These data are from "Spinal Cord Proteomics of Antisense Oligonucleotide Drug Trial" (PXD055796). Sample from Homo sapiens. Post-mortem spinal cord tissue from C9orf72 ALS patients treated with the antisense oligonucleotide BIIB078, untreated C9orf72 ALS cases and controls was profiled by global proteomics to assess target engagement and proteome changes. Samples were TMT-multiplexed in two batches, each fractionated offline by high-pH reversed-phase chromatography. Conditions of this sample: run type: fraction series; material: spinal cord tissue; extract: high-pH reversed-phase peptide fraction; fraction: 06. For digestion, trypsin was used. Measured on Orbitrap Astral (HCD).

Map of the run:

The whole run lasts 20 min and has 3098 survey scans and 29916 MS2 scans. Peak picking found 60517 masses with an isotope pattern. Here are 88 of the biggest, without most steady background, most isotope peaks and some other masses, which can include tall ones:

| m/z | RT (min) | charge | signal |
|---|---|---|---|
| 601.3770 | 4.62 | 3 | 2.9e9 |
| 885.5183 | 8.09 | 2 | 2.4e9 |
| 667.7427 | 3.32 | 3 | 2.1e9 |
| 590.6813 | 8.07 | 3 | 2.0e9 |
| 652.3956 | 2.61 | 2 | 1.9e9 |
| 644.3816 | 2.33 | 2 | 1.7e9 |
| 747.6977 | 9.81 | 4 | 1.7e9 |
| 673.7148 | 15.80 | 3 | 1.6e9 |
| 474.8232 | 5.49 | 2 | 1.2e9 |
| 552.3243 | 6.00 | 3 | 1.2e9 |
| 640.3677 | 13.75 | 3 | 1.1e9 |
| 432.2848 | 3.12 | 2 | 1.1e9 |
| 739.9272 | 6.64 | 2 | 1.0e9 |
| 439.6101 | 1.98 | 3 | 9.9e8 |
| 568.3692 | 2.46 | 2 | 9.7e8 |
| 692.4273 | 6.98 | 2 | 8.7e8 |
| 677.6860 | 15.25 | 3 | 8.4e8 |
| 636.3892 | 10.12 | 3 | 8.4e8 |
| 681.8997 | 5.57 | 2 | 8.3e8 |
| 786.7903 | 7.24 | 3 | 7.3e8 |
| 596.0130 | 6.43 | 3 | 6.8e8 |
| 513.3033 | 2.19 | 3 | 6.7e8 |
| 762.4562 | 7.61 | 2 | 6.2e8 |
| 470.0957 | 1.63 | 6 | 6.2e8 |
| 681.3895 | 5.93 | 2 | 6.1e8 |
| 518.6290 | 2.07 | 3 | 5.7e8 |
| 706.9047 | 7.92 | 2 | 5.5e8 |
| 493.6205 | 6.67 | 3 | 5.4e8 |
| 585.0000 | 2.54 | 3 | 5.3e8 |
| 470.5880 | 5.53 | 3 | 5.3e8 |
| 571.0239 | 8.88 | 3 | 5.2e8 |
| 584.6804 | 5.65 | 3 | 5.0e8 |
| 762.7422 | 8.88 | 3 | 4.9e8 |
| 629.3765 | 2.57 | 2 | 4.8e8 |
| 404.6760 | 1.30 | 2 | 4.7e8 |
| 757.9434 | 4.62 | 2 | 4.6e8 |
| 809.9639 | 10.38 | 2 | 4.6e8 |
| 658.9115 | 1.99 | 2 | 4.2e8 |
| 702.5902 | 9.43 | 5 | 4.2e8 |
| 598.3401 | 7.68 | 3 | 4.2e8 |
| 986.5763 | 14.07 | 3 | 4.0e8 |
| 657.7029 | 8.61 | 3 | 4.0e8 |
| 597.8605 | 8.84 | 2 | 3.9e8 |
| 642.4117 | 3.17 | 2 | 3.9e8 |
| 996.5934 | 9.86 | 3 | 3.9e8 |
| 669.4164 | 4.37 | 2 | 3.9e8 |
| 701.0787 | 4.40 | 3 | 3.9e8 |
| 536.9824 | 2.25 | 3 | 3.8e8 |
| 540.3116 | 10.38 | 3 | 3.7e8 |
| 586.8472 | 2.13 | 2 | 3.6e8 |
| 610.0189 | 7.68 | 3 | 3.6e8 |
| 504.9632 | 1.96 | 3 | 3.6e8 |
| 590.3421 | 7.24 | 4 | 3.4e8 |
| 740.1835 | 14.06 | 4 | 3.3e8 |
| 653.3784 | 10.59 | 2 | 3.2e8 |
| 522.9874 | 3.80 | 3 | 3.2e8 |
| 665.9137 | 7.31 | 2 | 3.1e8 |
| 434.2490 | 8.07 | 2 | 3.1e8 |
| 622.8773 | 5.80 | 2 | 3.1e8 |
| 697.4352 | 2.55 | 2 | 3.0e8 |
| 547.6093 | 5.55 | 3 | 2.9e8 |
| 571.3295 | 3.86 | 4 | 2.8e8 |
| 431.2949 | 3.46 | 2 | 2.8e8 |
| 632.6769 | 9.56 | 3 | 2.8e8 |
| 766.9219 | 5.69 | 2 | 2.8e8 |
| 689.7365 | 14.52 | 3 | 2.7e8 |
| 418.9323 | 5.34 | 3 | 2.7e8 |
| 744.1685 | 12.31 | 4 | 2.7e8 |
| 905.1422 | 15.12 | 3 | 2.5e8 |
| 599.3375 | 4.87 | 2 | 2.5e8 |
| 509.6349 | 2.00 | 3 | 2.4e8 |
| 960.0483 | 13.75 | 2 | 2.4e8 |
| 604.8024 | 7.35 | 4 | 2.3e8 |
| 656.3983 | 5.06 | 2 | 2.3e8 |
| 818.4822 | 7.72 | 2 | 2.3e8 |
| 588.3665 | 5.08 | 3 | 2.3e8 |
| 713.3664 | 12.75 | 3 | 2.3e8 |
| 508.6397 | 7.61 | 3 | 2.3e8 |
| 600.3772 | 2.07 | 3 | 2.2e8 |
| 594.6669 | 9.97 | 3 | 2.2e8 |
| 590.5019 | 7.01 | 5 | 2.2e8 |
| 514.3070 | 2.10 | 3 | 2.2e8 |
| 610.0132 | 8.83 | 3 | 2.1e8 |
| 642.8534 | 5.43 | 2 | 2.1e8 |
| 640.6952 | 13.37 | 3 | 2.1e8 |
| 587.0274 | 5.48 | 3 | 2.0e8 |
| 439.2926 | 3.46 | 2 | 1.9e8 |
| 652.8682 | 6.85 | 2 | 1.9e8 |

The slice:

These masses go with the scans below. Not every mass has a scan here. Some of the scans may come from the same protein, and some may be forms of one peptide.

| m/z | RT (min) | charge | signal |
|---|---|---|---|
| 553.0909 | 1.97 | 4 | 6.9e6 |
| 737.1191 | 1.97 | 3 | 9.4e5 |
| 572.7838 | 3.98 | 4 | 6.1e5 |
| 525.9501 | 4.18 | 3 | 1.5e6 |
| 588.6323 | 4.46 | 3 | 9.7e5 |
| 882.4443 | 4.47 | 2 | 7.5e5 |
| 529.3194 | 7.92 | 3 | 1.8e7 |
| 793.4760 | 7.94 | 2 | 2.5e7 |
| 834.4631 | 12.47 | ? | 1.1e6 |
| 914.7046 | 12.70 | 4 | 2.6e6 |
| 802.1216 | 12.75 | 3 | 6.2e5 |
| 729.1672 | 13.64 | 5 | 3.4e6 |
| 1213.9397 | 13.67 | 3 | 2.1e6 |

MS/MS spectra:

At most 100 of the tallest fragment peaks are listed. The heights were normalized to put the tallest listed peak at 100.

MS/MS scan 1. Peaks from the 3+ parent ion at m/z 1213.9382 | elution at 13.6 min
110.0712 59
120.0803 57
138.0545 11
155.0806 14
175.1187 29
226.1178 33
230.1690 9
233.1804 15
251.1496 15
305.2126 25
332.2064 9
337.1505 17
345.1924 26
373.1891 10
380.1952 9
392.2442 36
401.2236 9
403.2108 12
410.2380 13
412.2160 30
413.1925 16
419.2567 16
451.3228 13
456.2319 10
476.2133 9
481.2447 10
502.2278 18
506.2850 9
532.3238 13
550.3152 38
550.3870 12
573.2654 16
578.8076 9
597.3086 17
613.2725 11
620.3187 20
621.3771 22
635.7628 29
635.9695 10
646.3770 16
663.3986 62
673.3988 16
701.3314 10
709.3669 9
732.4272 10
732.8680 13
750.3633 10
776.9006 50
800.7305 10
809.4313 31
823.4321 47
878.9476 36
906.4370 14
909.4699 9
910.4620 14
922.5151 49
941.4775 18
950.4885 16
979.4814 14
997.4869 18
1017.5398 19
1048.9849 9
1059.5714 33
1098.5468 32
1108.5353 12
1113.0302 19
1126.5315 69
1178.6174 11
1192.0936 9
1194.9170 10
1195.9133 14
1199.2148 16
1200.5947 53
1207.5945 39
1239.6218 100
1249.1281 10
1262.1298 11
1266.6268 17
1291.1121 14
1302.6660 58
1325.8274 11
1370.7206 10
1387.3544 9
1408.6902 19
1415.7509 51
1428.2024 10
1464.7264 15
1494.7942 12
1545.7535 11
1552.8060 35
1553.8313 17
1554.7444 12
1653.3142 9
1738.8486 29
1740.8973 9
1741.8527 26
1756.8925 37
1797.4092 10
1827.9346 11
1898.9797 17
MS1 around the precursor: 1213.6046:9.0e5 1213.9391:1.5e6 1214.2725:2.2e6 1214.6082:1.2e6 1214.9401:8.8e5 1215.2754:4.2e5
Suggested sequence: [+304.2071]-SGTIC[+57.0215]SSELPGAFEAAGFHLNEHLYNMIIR via the M+1 peak (confidence 99%)
Assigned peaks: imm(H) = 110.0712 | imm(F) = 120.0803 | int PG = 155.0806 | y1 = 175.1187 | int PGA = 226.1178 | int HL = 251.1496 | intact tag = 305.2126 | int PGAF = 373.1891 | int EHL = 380.1952 | b1 = 392.2442 | int AGFH = 413.1925 | int PGAFE = 502.2278 | y4 = 532.3238 | b3 = 550.3152 | int PGAFEA = 573.2654 | y5 = 646.3770 | b4 = 663.3986 | y12²⁺ = 776.9006 | y6 = 809.4313 | b5 = 823.4321 | y14²⁺ = 878.9476 | b6 = 910.4620 | y7 = 922.5151 | y16-NH3²⁺ = 941.4775 | b7-H2O = 979.4814 | b7 = 997.4869 | y8 = 1059.5714 | a8 = 1098.5468 | b8-H2O = 1108.5353 | b8 = 1126.5315 | y21-NH3²⁺ = 1192.0936 | y21²⁺ = 1200.5947 | p-H2O³⁺ = 1207.5945 | b9 = 1239.6218 | y10 = 1302.6660 | y25²⁺ = 1408.6902 | y11 = 1415.7509 | b12 = 1464.7264 | b26-NH3²⁺ = 1545.7535 | y12 = 1552.8060 | y14 = 1756.8925 | y15 = 1827.9346 | y16 = 1898.9797

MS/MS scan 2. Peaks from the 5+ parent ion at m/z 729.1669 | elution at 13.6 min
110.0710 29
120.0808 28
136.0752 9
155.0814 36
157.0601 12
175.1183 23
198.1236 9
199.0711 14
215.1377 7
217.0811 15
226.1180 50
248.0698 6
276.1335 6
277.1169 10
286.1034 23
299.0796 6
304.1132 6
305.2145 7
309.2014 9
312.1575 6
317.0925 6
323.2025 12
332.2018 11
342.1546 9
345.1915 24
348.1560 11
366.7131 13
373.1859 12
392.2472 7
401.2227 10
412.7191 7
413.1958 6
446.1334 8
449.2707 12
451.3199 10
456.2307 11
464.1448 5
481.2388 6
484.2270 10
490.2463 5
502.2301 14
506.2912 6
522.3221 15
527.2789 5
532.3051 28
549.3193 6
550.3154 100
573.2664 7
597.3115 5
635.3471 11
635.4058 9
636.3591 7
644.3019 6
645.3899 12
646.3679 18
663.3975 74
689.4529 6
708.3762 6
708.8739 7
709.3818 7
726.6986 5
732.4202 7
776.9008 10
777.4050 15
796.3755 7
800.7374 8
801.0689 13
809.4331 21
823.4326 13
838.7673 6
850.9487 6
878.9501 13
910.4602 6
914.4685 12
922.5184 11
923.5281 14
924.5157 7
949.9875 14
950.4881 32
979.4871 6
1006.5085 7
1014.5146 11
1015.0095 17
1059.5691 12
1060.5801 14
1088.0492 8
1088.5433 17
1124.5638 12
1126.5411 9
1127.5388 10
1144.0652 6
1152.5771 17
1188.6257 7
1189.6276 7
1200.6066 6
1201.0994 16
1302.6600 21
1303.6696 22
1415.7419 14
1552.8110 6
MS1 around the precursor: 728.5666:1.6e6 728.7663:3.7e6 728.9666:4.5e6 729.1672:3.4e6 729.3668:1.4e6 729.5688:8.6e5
Suggested sequence: [+304.2071]-SGTIC[+57.0215]SSELPGAFEAAGFHLNEHLYNMIIR via the M+3 peak (confidence 99%)
Assigned peaks: imm(H) = 110.0710 | imm(F) = 120.0808 | imm(Y) = 136.0752 | int PG = 155.0814 | y1 = 175.1183 | int SE-H2O = 199.0711 | int TI = 215.1377 | int SE = 217.0811 | int PGA = 226.1180 | int C[+57.0215]S = 248.0698 | int GAF = 276.1335 | int FE = 277.1169 | int SSE-H2O = 286.1034 | int SSE = 304.1132 | intact tag = 305.2145 | int GFH = 342.1546 | int AFE = 348.1560 | int PGAF = 373.1859 | b1 = 392.2472 | int AGFH = 413.1958 | b2 = 449.2707 | int C[+57.0215]SSE = 464.1448 | int PGAFE = 502.2301 | a3 = 522.3221 | b3-H2O = 532.3051 | b3 = 550.3154 | int PGAFEA = 573.2664 | a4 = 635.4058 | b4-H2O = 645.3899 | y5 = 646.3679 | b4 = 663.3975 | y11²⁺ = 708.3762 | y11²⁺ 13C = 708.8739 | y11²⁺ 13C2 = 709.3818 | y12²⁺ = 776.9008 | y12²⁺ 13C = 777.4050 | y21³⁺ = 800.7374 | y21³⁺ 13C = 801.0689 | y6 = 809.4331 | b5 = 823.4326 | y14²⁺ = 878.9501 | b6 = 910.4602 | y15²⁺ = 914.4685 | y7 = 922.5184 | y7 13C = 923.5281 | y16²⁺ = 949.9875 | y16²⁺ 13C = 950.4881 | b7-H2O = 979.4871 | y17²⁺ = 1014.5146 | y17²⁺ 13C = 1015.0095 | y8 = 1059.5691 | y8 13C = 1060.5801 | y18²⁺ = 1088.0492 | y18²⁺ 13C = 1088.5433 | b8 = 1126.5411 | b8 13C = 1127.5388 | y9 = 1188.6257 | y9 13C = 1189.6276 | y21²⁺ = 1200.6066 | y21²⁺ 13C = 1201.0994 | y10 = 1302.6600 | y10 13C = 1303.6696 | y11 = 1415.7419 | y12 = 1552.8110

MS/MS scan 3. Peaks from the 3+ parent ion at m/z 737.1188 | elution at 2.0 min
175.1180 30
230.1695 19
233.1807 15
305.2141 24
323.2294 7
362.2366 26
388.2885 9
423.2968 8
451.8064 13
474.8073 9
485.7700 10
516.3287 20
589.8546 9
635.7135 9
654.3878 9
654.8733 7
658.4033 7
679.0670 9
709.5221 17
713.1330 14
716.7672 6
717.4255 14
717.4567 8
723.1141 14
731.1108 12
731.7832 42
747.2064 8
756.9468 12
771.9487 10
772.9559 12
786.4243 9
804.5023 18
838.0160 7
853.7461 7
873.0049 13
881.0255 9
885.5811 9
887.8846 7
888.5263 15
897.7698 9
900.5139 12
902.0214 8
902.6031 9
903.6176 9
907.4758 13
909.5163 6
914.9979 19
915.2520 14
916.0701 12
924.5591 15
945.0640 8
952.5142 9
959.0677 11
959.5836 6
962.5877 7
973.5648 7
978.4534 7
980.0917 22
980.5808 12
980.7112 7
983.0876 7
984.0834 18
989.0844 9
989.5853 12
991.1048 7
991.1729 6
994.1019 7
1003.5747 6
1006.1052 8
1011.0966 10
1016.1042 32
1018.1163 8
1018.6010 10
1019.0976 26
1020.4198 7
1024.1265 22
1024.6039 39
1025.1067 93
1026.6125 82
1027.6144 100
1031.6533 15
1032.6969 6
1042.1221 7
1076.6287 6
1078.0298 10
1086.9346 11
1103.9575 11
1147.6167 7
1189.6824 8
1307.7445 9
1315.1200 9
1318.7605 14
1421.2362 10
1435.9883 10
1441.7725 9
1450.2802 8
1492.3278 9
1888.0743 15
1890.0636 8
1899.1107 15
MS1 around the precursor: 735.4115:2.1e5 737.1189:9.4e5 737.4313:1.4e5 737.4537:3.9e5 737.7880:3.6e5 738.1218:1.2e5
Suggested sequence: [+304.2071]-GPK[+304.2071]GTEEPVK[+304.2071]VR (confidence 90%)
Assigned peaks: y1 = 175.1180 | intact tag = 305.2141 | b1 = 362.2366 | y5²⁺ = 451.8064 | b4²⁺ = 474.8073 | y6²⁺ = 516.3287 | b6²⁺ = 589.8546 | p-H2O³⁺ = 731.1108 | y5-NH3 = 885.5811 | y5 = 902.6031 | y11²⁺ = 924.5591 | b10-H2O²⁺ = 959.5836 | b11²⁺ = 1018.1163 | y6 = 1031.6533 | b7 = 1307.7445 | y9 = 1318.7605

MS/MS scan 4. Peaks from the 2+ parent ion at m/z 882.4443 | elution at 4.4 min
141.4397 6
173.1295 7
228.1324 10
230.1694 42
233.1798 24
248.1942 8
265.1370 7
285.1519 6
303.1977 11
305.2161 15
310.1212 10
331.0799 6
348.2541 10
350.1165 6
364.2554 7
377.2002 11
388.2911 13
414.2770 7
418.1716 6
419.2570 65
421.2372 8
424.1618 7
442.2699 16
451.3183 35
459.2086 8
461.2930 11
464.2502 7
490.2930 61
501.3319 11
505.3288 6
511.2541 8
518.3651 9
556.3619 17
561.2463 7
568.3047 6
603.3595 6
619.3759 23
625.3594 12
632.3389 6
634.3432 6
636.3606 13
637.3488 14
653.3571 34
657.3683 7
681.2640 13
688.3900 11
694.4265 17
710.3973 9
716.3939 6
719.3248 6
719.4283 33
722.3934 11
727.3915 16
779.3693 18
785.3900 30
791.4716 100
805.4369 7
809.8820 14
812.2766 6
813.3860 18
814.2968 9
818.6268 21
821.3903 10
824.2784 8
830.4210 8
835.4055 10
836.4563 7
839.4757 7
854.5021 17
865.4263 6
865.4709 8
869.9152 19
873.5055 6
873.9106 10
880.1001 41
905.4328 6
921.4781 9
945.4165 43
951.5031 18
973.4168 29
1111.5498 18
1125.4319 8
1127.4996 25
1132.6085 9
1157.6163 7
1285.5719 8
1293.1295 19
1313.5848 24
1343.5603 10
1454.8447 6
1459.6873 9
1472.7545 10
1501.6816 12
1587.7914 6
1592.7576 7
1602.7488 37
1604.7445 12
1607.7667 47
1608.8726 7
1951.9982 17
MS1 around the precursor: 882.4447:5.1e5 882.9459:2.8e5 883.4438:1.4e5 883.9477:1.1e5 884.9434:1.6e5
Suggested sequence: [+304.2071]-NAYC[+57.0215]C[+57.0215]PGWK[+304.2071] (confidence 99%)
Assigned peaks: intact tag = 305.2161 | b1 = 419.2570 | y1 = 451.3183 | b2 = 490.2930 | a3 = 625.3594 | b3 = 653.3571 | y3 = 694.4265 | a4 = 785.3900 | y4 = 791.4716 | b4 = 813.3860 | a5 = 945.4165 | y5 = 951.5031 | b5 = 973.4168 | b7 = 1127.4996 | a8 = 1285.5719 | b8 = 1313.5848

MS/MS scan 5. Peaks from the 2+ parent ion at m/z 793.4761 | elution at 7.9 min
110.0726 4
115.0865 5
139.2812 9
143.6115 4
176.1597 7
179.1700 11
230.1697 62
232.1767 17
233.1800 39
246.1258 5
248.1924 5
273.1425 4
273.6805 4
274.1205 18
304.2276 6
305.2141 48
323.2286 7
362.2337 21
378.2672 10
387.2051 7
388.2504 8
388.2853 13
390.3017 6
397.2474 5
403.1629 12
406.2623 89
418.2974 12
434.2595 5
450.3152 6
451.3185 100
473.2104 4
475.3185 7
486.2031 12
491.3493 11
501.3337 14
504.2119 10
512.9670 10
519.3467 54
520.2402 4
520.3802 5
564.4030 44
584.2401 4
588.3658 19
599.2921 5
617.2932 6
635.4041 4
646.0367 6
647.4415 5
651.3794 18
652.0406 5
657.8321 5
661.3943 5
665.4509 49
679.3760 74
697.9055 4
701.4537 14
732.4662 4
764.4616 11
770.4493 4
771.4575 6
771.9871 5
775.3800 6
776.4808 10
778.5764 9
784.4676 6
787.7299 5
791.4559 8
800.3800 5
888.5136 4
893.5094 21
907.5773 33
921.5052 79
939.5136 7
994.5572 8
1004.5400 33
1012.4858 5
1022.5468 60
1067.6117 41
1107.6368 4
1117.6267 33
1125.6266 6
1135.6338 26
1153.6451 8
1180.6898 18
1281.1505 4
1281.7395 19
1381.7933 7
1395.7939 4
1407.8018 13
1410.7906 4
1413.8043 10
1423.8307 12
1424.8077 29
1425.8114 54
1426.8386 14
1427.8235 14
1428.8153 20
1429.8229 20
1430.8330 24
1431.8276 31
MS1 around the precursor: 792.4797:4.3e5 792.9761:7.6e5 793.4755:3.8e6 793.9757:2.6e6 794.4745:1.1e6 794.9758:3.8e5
Suggested sequence: [+304.2071]-TIC[+57.0215]IETIK[+304.2071] (confidence 99%)
Assigned peaks: int IC[+57.0215]-CO = 246.1258 | int IC[+57.0215] = 274.1205 | intact tag = 305.2141 | a1 = 378.2672 | int IC[+57.0215]I = 387.2051 | int C[+57.0215]IE = 403.1629 | b1 = 406.2623 | y1 = 451.3185 | a2 = 491.3493 | b2-H2O = 501.3337 | int C[+57.0215]IET = 504.2119 | b2 = 519.3467 | y2 = 564.4030 | y3-H2O = 647.4415 | a3 = 651.3794 | y3 = 665.4509 | b3 = 679.3760 | y4-H2O = 776.4808 | p-H2O²⁺ = 784.4676 | a5 = 893.5094 | y5 = 907.5773 | b5 = 921.5052 | a6 = 994.5572 | b6-H2O = 1004.5400 | b6 = 1022.5468 | y6 = 1067.6117 | a7 = 1107.6368 | b7-H2O = 1117.6267 | b7 = 1135.6338 | y7 = 1180.6898

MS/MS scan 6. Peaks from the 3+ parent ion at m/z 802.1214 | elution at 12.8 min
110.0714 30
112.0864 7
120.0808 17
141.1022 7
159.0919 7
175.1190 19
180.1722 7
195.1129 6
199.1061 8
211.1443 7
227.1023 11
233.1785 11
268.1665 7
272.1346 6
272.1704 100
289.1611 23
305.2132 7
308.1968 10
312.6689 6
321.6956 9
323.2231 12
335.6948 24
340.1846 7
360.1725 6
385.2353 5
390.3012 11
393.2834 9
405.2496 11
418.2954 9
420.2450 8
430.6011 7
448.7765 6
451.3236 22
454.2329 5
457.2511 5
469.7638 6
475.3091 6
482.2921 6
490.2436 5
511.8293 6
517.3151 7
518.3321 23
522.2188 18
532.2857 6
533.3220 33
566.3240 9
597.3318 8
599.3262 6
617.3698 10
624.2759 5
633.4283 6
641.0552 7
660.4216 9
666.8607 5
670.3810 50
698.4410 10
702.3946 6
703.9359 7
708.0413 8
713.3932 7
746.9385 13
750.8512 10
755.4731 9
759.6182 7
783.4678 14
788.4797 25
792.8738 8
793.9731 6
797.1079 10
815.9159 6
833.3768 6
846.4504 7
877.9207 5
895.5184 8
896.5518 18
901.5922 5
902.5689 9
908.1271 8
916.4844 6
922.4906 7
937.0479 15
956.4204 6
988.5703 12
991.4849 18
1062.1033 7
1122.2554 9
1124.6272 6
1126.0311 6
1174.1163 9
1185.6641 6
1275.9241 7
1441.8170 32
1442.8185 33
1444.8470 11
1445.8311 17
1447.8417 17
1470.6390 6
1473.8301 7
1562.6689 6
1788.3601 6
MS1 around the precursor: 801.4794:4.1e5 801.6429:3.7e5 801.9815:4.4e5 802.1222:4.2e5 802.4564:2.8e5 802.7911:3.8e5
Suggested sequence: [+304.2071]-DLHILPPPLIPTPPPDDPR (confidence 90%)
Assigned peaks: imm(H) = 110.0714 | imm(R-NH3) = 112.0864 | y1 = 175.1190 | y2 = 272.1704 | intact tag = 305.2132 | int LPP = 308.1968 | b3²⁺ = 335.6948 | int LPPP = 405.2496 | b1 = 420.2450 | b5²⁺ = 448.7765 | int PPPLI = 518.3321 | int PPPDD = 522.2188 | b2 = 533.3220 | b3 = 670.3810 | b10-H2O²⁺ = 698.4410 | a4 = 755.4731 | b4 = 783.4678 | b5 = 896.5518 | y9 = 991.4849

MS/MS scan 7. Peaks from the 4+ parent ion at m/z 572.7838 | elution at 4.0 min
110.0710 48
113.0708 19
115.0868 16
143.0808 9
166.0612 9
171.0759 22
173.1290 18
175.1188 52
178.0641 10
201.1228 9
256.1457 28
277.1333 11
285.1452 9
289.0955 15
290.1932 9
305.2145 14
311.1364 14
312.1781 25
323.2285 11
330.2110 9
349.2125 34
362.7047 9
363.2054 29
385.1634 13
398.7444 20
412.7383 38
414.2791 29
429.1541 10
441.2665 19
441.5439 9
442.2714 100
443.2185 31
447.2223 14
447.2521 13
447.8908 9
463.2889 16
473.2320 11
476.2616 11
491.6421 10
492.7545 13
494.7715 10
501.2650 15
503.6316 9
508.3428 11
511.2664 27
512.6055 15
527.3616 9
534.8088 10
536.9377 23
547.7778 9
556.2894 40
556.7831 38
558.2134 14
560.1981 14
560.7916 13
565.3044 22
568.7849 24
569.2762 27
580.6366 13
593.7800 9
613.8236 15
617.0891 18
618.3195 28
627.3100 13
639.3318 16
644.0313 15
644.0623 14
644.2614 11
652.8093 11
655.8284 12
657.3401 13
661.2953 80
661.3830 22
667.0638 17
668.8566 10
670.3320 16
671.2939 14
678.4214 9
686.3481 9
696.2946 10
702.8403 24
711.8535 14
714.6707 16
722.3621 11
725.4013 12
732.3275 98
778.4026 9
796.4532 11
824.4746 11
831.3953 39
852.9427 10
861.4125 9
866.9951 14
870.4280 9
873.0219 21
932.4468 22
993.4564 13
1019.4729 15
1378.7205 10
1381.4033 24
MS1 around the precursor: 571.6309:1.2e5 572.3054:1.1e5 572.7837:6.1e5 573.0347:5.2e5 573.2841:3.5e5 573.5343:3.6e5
Suggested sequence: [+304.2071]-HPWVC[+57.0215]Q[+0.9840]RSTVASMMHR (confidence 85%); or something else (confidence 15%)
Assigned peaks: imm(H) = 110.0710 | y1 = 175.1188 | intact tag = 305.2145 | y2 = 312.1781 | b3²⁺ = 363.2054 | b4²⁺ = 412.7383 | a1 = 414.2791 | b1 = 442.2714 | y3 = 443.2185 | b5²⁺ = 492.7545 | y5-NH3 = 644.2614 | y11²⁺ = 652.8093 | y5 = 661.2953 | b8-NH3²⁺ = 670.3320 | b3 = 725.4013 | y6 = 732.3275 | b4 = 824.4746 | y7 = 831.3953 | y8 = 932.4468 | y9 = 1019.4729

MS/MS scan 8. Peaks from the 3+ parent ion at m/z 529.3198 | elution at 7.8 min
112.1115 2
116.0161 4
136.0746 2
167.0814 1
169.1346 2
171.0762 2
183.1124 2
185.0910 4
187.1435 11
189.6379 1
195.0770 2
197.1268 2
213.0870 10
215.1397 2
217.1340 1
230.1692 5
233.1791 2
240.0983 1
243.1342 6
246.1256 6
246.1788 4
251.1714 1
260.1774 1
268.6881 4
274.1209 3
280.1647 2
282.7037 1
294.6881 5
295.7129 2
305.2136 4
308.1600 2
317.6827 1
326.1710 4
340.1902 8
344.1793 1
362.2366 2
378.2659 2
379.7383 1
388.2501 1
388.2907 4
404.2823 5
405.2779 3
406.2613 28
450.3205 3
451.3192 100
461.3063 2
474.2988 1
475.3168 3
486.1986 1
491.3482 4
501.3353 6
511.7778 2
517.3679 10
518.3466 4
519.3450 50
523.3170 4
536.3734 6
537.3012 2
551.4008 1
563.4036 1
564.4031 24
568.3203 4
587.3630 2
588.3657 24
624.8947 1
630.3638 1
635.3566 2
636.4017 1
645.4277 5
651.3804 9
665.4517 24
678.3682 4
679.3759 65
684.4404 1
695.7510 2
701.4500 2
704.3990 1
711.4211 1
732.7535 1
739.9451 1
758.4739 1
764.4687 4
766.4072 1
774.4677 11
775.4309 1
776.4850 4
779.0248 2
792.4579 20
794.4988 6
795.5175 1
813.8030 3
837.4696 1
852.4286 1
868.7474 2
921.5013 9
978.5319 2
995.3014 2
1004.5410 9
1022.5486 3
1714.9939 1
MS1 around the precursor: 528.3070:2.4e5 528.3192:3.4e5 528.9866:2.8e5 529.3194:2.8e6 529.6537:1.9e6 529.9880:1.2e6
The same neutral mass as scan 5, at another charge and at about the same time. The peaks in common include that scan's b1, b2, b3, b5, b6, y1, y2 and y3.
Suggested sequence: [+304.2071]-TIC[+57.0215]IETIK[+304.2071] (confidence 99%)
Assigned peaks: int TI-CO = 187.1435 | int TI-H2O = 197.1268 | int TI = 215.1397 | int IE = 243.1342 | int IC[+57.0215]-CO = 246.1256 | int IC[+57.0215] = 274.1209 | y2²⁺ = 282.7037 | intact tag = 305.2136 | int IET-H2O = 326.1710 | int IET = 344.1793 | a1 = 378.2659 | b1 = 406.2613 | y1 = 451.3192 | a2 = 491.3482 | b2-H2O = 501.3353 | b2 = 519.3450 | p-H2O³⁺ = 523.3170 | y2 = 564.4031 | a3 = 651.3804 | y3 = 665.4517 | b3 = 679.3759 | a4 = 764.4687 | y4-H2O = 776.4850 | b4 = 792.4579 | y4 = 794.4988 | b5 = 921.5013 | b6-H2O = 1004.5410 | b6 = 1022.5486

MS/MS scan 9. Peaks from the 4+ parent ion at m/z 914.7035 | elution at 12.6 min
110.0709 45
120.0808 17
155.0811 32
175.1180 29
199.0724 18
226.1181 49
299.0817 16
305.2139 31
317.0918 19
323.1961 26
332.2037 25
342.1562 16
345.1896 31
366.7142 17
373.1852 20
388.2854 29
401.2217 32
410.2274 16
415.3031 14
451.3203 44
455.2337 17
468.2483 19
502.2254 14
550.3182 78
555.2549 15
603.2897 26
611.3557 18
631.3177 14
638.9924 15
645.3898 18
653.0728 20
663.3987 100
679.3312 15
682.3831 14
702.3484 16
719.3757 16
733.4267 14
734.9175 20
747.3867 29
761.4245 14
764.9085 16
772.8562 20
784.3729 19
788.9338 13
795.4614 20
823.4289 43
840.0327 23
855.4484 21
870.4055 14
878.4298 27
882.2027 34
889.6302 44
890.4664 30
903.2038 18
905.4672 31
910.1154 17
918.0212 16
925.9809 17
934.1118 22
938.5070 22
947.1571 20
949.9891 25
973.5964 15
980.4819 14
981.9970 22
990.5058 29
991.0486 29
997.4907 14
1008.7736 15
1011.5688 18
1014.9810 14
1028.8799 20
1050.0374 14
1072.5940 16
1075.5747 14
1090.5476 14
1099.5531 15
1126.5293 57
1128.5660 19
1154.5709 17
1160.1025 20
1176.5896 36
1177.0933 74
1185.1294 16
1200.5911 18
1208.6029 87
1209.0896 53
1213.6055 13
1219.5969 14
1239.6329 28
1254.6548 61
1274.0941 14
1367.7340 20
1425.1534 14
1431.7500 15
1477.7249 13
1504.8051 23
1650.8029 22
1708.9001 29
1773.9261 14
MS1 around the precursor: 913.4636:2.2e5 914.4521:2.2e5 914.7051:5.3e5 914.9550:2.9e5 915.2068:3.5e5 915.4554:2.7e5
Suggested sequence: [+304.2071]-SGTIC[+57.0215]SSELPGAFEAAGFHLNEHLYNM[+15.9949]IIR via the M+1 peak (confidence 90%)
Assigned peaks: imm(H) = 110.0709 | imm(F) = 120.0808 | y1 = 175.1180 | int PGA = 226.1181 | intact tag = 305.2139 | int GFH = 342.1562 | int PGAF = 373.1852 | int PGAFE = 502.2254 | b3 = 550.3182 | y16³⁺ = 638.9924 | b4-H2O = 645.3898 | b4 = 663.3987 | y6-CH4SO = 761.4245 | b5 = 823.4289 | y14-NH3²⁺ = 878.4298 | y7 = 938.5070 | b7 = 997.4907 | y8-CH4SO = 1011.5688 | y8 = 1075.5747 | b8 = 1126.5293 | y21-CH4SO²⁺ = 1176.5896 | y21-CH4SO²⁺ 13C = 1177.0933 | y21²⁺ = 1208.6029 | b9 = 1239.6329 | y10-CH4SO = 1254.6548 | y11-CH4SO = 1367.7340 | y11 = 1431.7500 | y12-CH4SO = 1504.8051 | y14-CH4SO = 1708.9001

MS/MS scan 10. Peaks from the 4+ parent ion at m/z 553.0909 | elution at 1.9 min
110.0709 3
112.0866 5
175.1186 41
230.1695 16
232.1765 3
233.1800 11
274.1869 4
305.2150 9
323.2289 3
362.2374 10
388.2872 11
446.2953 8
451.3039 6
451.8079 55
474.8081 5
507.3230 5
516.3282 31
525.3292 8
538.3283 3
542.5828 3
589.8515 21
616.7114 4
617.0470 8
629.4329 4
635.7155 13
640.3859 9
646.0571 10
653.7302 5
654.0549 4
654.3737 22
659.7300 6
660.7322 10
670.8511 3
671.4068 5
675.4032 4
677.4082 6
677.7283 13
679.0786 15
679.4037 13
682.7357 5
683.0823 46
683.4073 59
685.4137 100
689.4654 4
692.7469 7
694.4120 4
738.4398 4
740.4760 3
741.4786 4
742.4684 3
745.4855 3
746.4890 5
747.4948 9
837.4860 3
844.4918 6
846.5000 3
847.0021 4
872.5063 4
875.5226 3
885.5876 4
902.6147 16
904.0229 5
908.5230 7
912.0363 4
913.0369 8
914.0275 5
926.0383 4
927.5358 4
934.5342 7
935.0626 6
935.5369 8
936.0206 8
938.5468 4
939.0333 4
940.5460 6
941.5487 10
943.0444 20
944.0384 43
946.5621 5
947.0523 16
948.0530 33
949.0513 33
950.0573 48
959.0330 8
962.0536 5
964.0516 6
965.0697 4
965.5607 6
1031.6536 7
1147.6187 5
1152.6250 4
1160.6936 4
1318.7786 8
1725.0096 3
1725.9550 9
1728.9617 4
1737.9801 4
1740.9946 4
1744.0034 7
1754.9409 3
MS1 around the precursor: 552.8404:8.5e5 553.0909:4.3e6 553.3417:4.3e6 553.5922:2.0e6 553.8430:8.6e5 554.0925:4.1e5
The same neutral mass as scan 3, in a different charge state and at about the same time. Recurring here: scan 3's b4²⁺, b6²⁺, y1, y5, y5²⁺, y6, y6²⁺ and y9.
Suggested sequence: [+304.2071]-GPK[+304.2071]GTEEPVK[+304.2071]VR (confidence 99%)
Assigned peaks: imm(R-NH3) = 112.0866 | y1 = 175.1186 | y2 = 274.1869 | intact tag = 305.2150 | b1 = 362.2374 | b3²⁺ = 446.2953 | y5²⁺ = 451.8079 | b4²⁺ = 474.8081 | y6-H2O²⁺ = 507.3230 | y6²⁺ = 516.3282 | b5²⁺ = 525.3292 | b6²⁺ = 589.8515 | y11³⁺ = 616.7114 | y11³⁺ 13C = 617.0470 | int PVK[+304.2071] = 629.4329 | b10³⁺ = 646.0571 | b7²⁺ = 654.3737 | b11³⁺ = 679.0786 | y3-NH3 = 689.4654 | y5-NH3 = 885.5876 | y5 = 902.6147 | y6 = 1031.6536 | y7 = 1160.6936 | y9 = 1318.7786

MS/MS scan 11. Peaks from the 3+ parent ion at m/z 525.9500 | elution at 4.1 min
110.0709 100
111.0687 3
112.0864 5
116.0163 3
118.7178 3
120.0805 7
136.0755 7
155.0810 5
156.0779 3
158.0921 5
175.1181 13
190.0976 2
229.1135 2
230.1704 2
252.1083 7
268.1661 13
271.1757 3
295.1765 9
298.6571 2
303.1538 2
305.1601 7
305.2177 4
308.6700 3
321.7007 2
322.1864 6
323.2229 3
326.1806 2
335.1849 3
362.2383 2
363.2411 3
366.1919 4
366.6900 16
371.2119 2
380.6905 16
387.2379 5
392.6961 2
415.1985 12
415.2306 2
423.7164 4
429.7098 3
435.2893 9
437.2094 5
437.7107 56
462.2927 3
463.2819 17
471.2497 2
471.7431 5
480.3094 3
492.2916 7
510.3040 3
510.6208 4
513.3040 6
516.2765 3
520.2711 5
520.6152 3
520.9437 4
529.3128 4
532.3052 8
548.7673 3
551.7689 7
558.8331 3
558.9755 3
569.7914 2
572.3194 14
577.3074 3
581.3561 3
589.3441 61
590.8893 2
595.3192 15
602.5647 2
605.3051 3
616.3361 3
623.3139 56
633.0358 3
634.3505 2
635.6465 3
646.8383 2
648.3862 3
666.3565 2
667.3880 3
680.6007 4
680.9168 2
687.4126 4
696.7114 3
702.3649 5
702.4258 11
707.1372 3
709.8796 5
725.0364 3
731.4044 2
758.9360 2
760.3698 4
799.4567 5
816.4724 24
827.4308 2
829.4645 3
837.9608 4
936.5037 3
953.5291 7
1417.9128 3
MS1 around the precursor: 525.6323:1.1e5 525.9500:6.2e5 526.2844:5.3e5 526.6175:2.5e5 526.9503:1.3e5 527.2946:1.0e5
Suggested sequence: [+304.2071]-GTC[+57.0215]HNLPGLFR (confidence 99%)
Assigned peaks: imm(H) = 110.0709 | imm(R-NH3) = 112.0864 | imm(F) = 120.0805 | int PG = 155.0810 | y1-NH3 = 158.0921 | y1 = 175.1181 | int HN = 252.1083 | int LPG = 268.1661 | y5²⁺ = 295.1765 | y2-NH3 = 305.1601 | y2 = 322.1864 | b1 = 362.2383 | b4²⁺ = 380.6905 | int PGLF = 415.2306 | a2 = 435.2893 | b5²⁺ = 437.7107 | b2 = 463.2819 | y4 = 492.2916 | p-NH3³⁺ = 520.2711 | y9-NH3²⁺ = 548.7673 | y5-NH3 = 572.3194 | y5 = 589.3441 | a3 = 595.3192 | b3-H2O = 605.3051 | b3 = 623.3139 | y6 = 702.4258 | b4 = 760.3698 | y7 = 816.4724 | y8-NH3 = 936.5037 | y8 = 953.5291

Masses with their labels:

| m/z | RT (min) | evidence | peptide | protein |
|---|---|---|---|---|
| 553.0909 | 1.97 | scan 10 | [+304.2071]-GPK[+304.2071]GTEEPVK[+304.2071]VR | FLNC |
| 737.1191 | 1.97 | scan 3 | [+304.2071]-GPK[+304.2071]GTEEPVK[+304.2071]VR | FLNC |
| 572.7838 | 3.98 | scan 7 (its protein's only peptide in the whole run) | [+304.2071]-HPWVC[+57.0215]Q[+0.9840]RSTVASMMHR | CAMK2B (or a close relative) (rests on one peptide) |
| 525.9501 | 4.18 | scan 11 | [+304.2071]-GTC[+57.0215]HNLPGLFR | FBN1 |
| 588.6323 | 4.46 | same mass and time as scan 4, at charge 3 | [+304.2071]-NAYC[+57.0215]C[+57.0215]PGWK[+304.2071] | FBN1 |
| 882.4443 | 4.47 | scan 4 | [+304.2071]-NAYC[+57.0215]C[+57.0215]PGWK[+304.2071] | FBN1 |
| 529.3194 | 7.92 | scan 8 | [+304.2071]-TIC[+57.0215]IETIK[+304.2071] | FBN1 |
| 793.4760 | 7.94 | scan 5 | [+304.2071]-TIC[+57.0215]IETIK[+304.2071] | FBN1 |
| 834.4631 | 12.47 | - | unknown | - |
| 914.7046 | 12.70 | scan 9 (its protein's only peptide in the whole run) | [+304.2071]-SGTIC[+57.0215]SSELPGAFEAAGFHLNEHLYNM[+15.9949]IIR via the M+1 peak | CAPNS1 (rests on one peptide) |
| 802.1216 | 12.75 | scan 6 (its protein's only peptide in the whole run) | [+304.2071]-DLHILPPPLIPTPPPDDPR | SNX15 (rests on one peptide) |
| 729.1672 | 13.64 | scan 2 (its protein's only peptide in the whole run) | [+304.2071]-SGTIC[+57.0215]SSELPGAFEAAGFHLNEHLYNMIIR via the M+3 peak | CAPNS1 (rests on one peptide) |
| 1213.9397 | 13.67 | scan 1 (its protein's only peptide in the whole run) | [+304.2071]-SGTIC[+57.0215]SSELPGAFEAAGFHLNEHLYNMIIR via the M+1 peak | CAPNS1 (rests on one peptide) |

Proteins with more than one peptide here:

- Scans 4, 5, 8 and 11: 3 peptides of Fibrillin-1 (FBN1, P35555). These scans cover residues 64-72, 843-850 and 1459-1469 of its 2871 residues.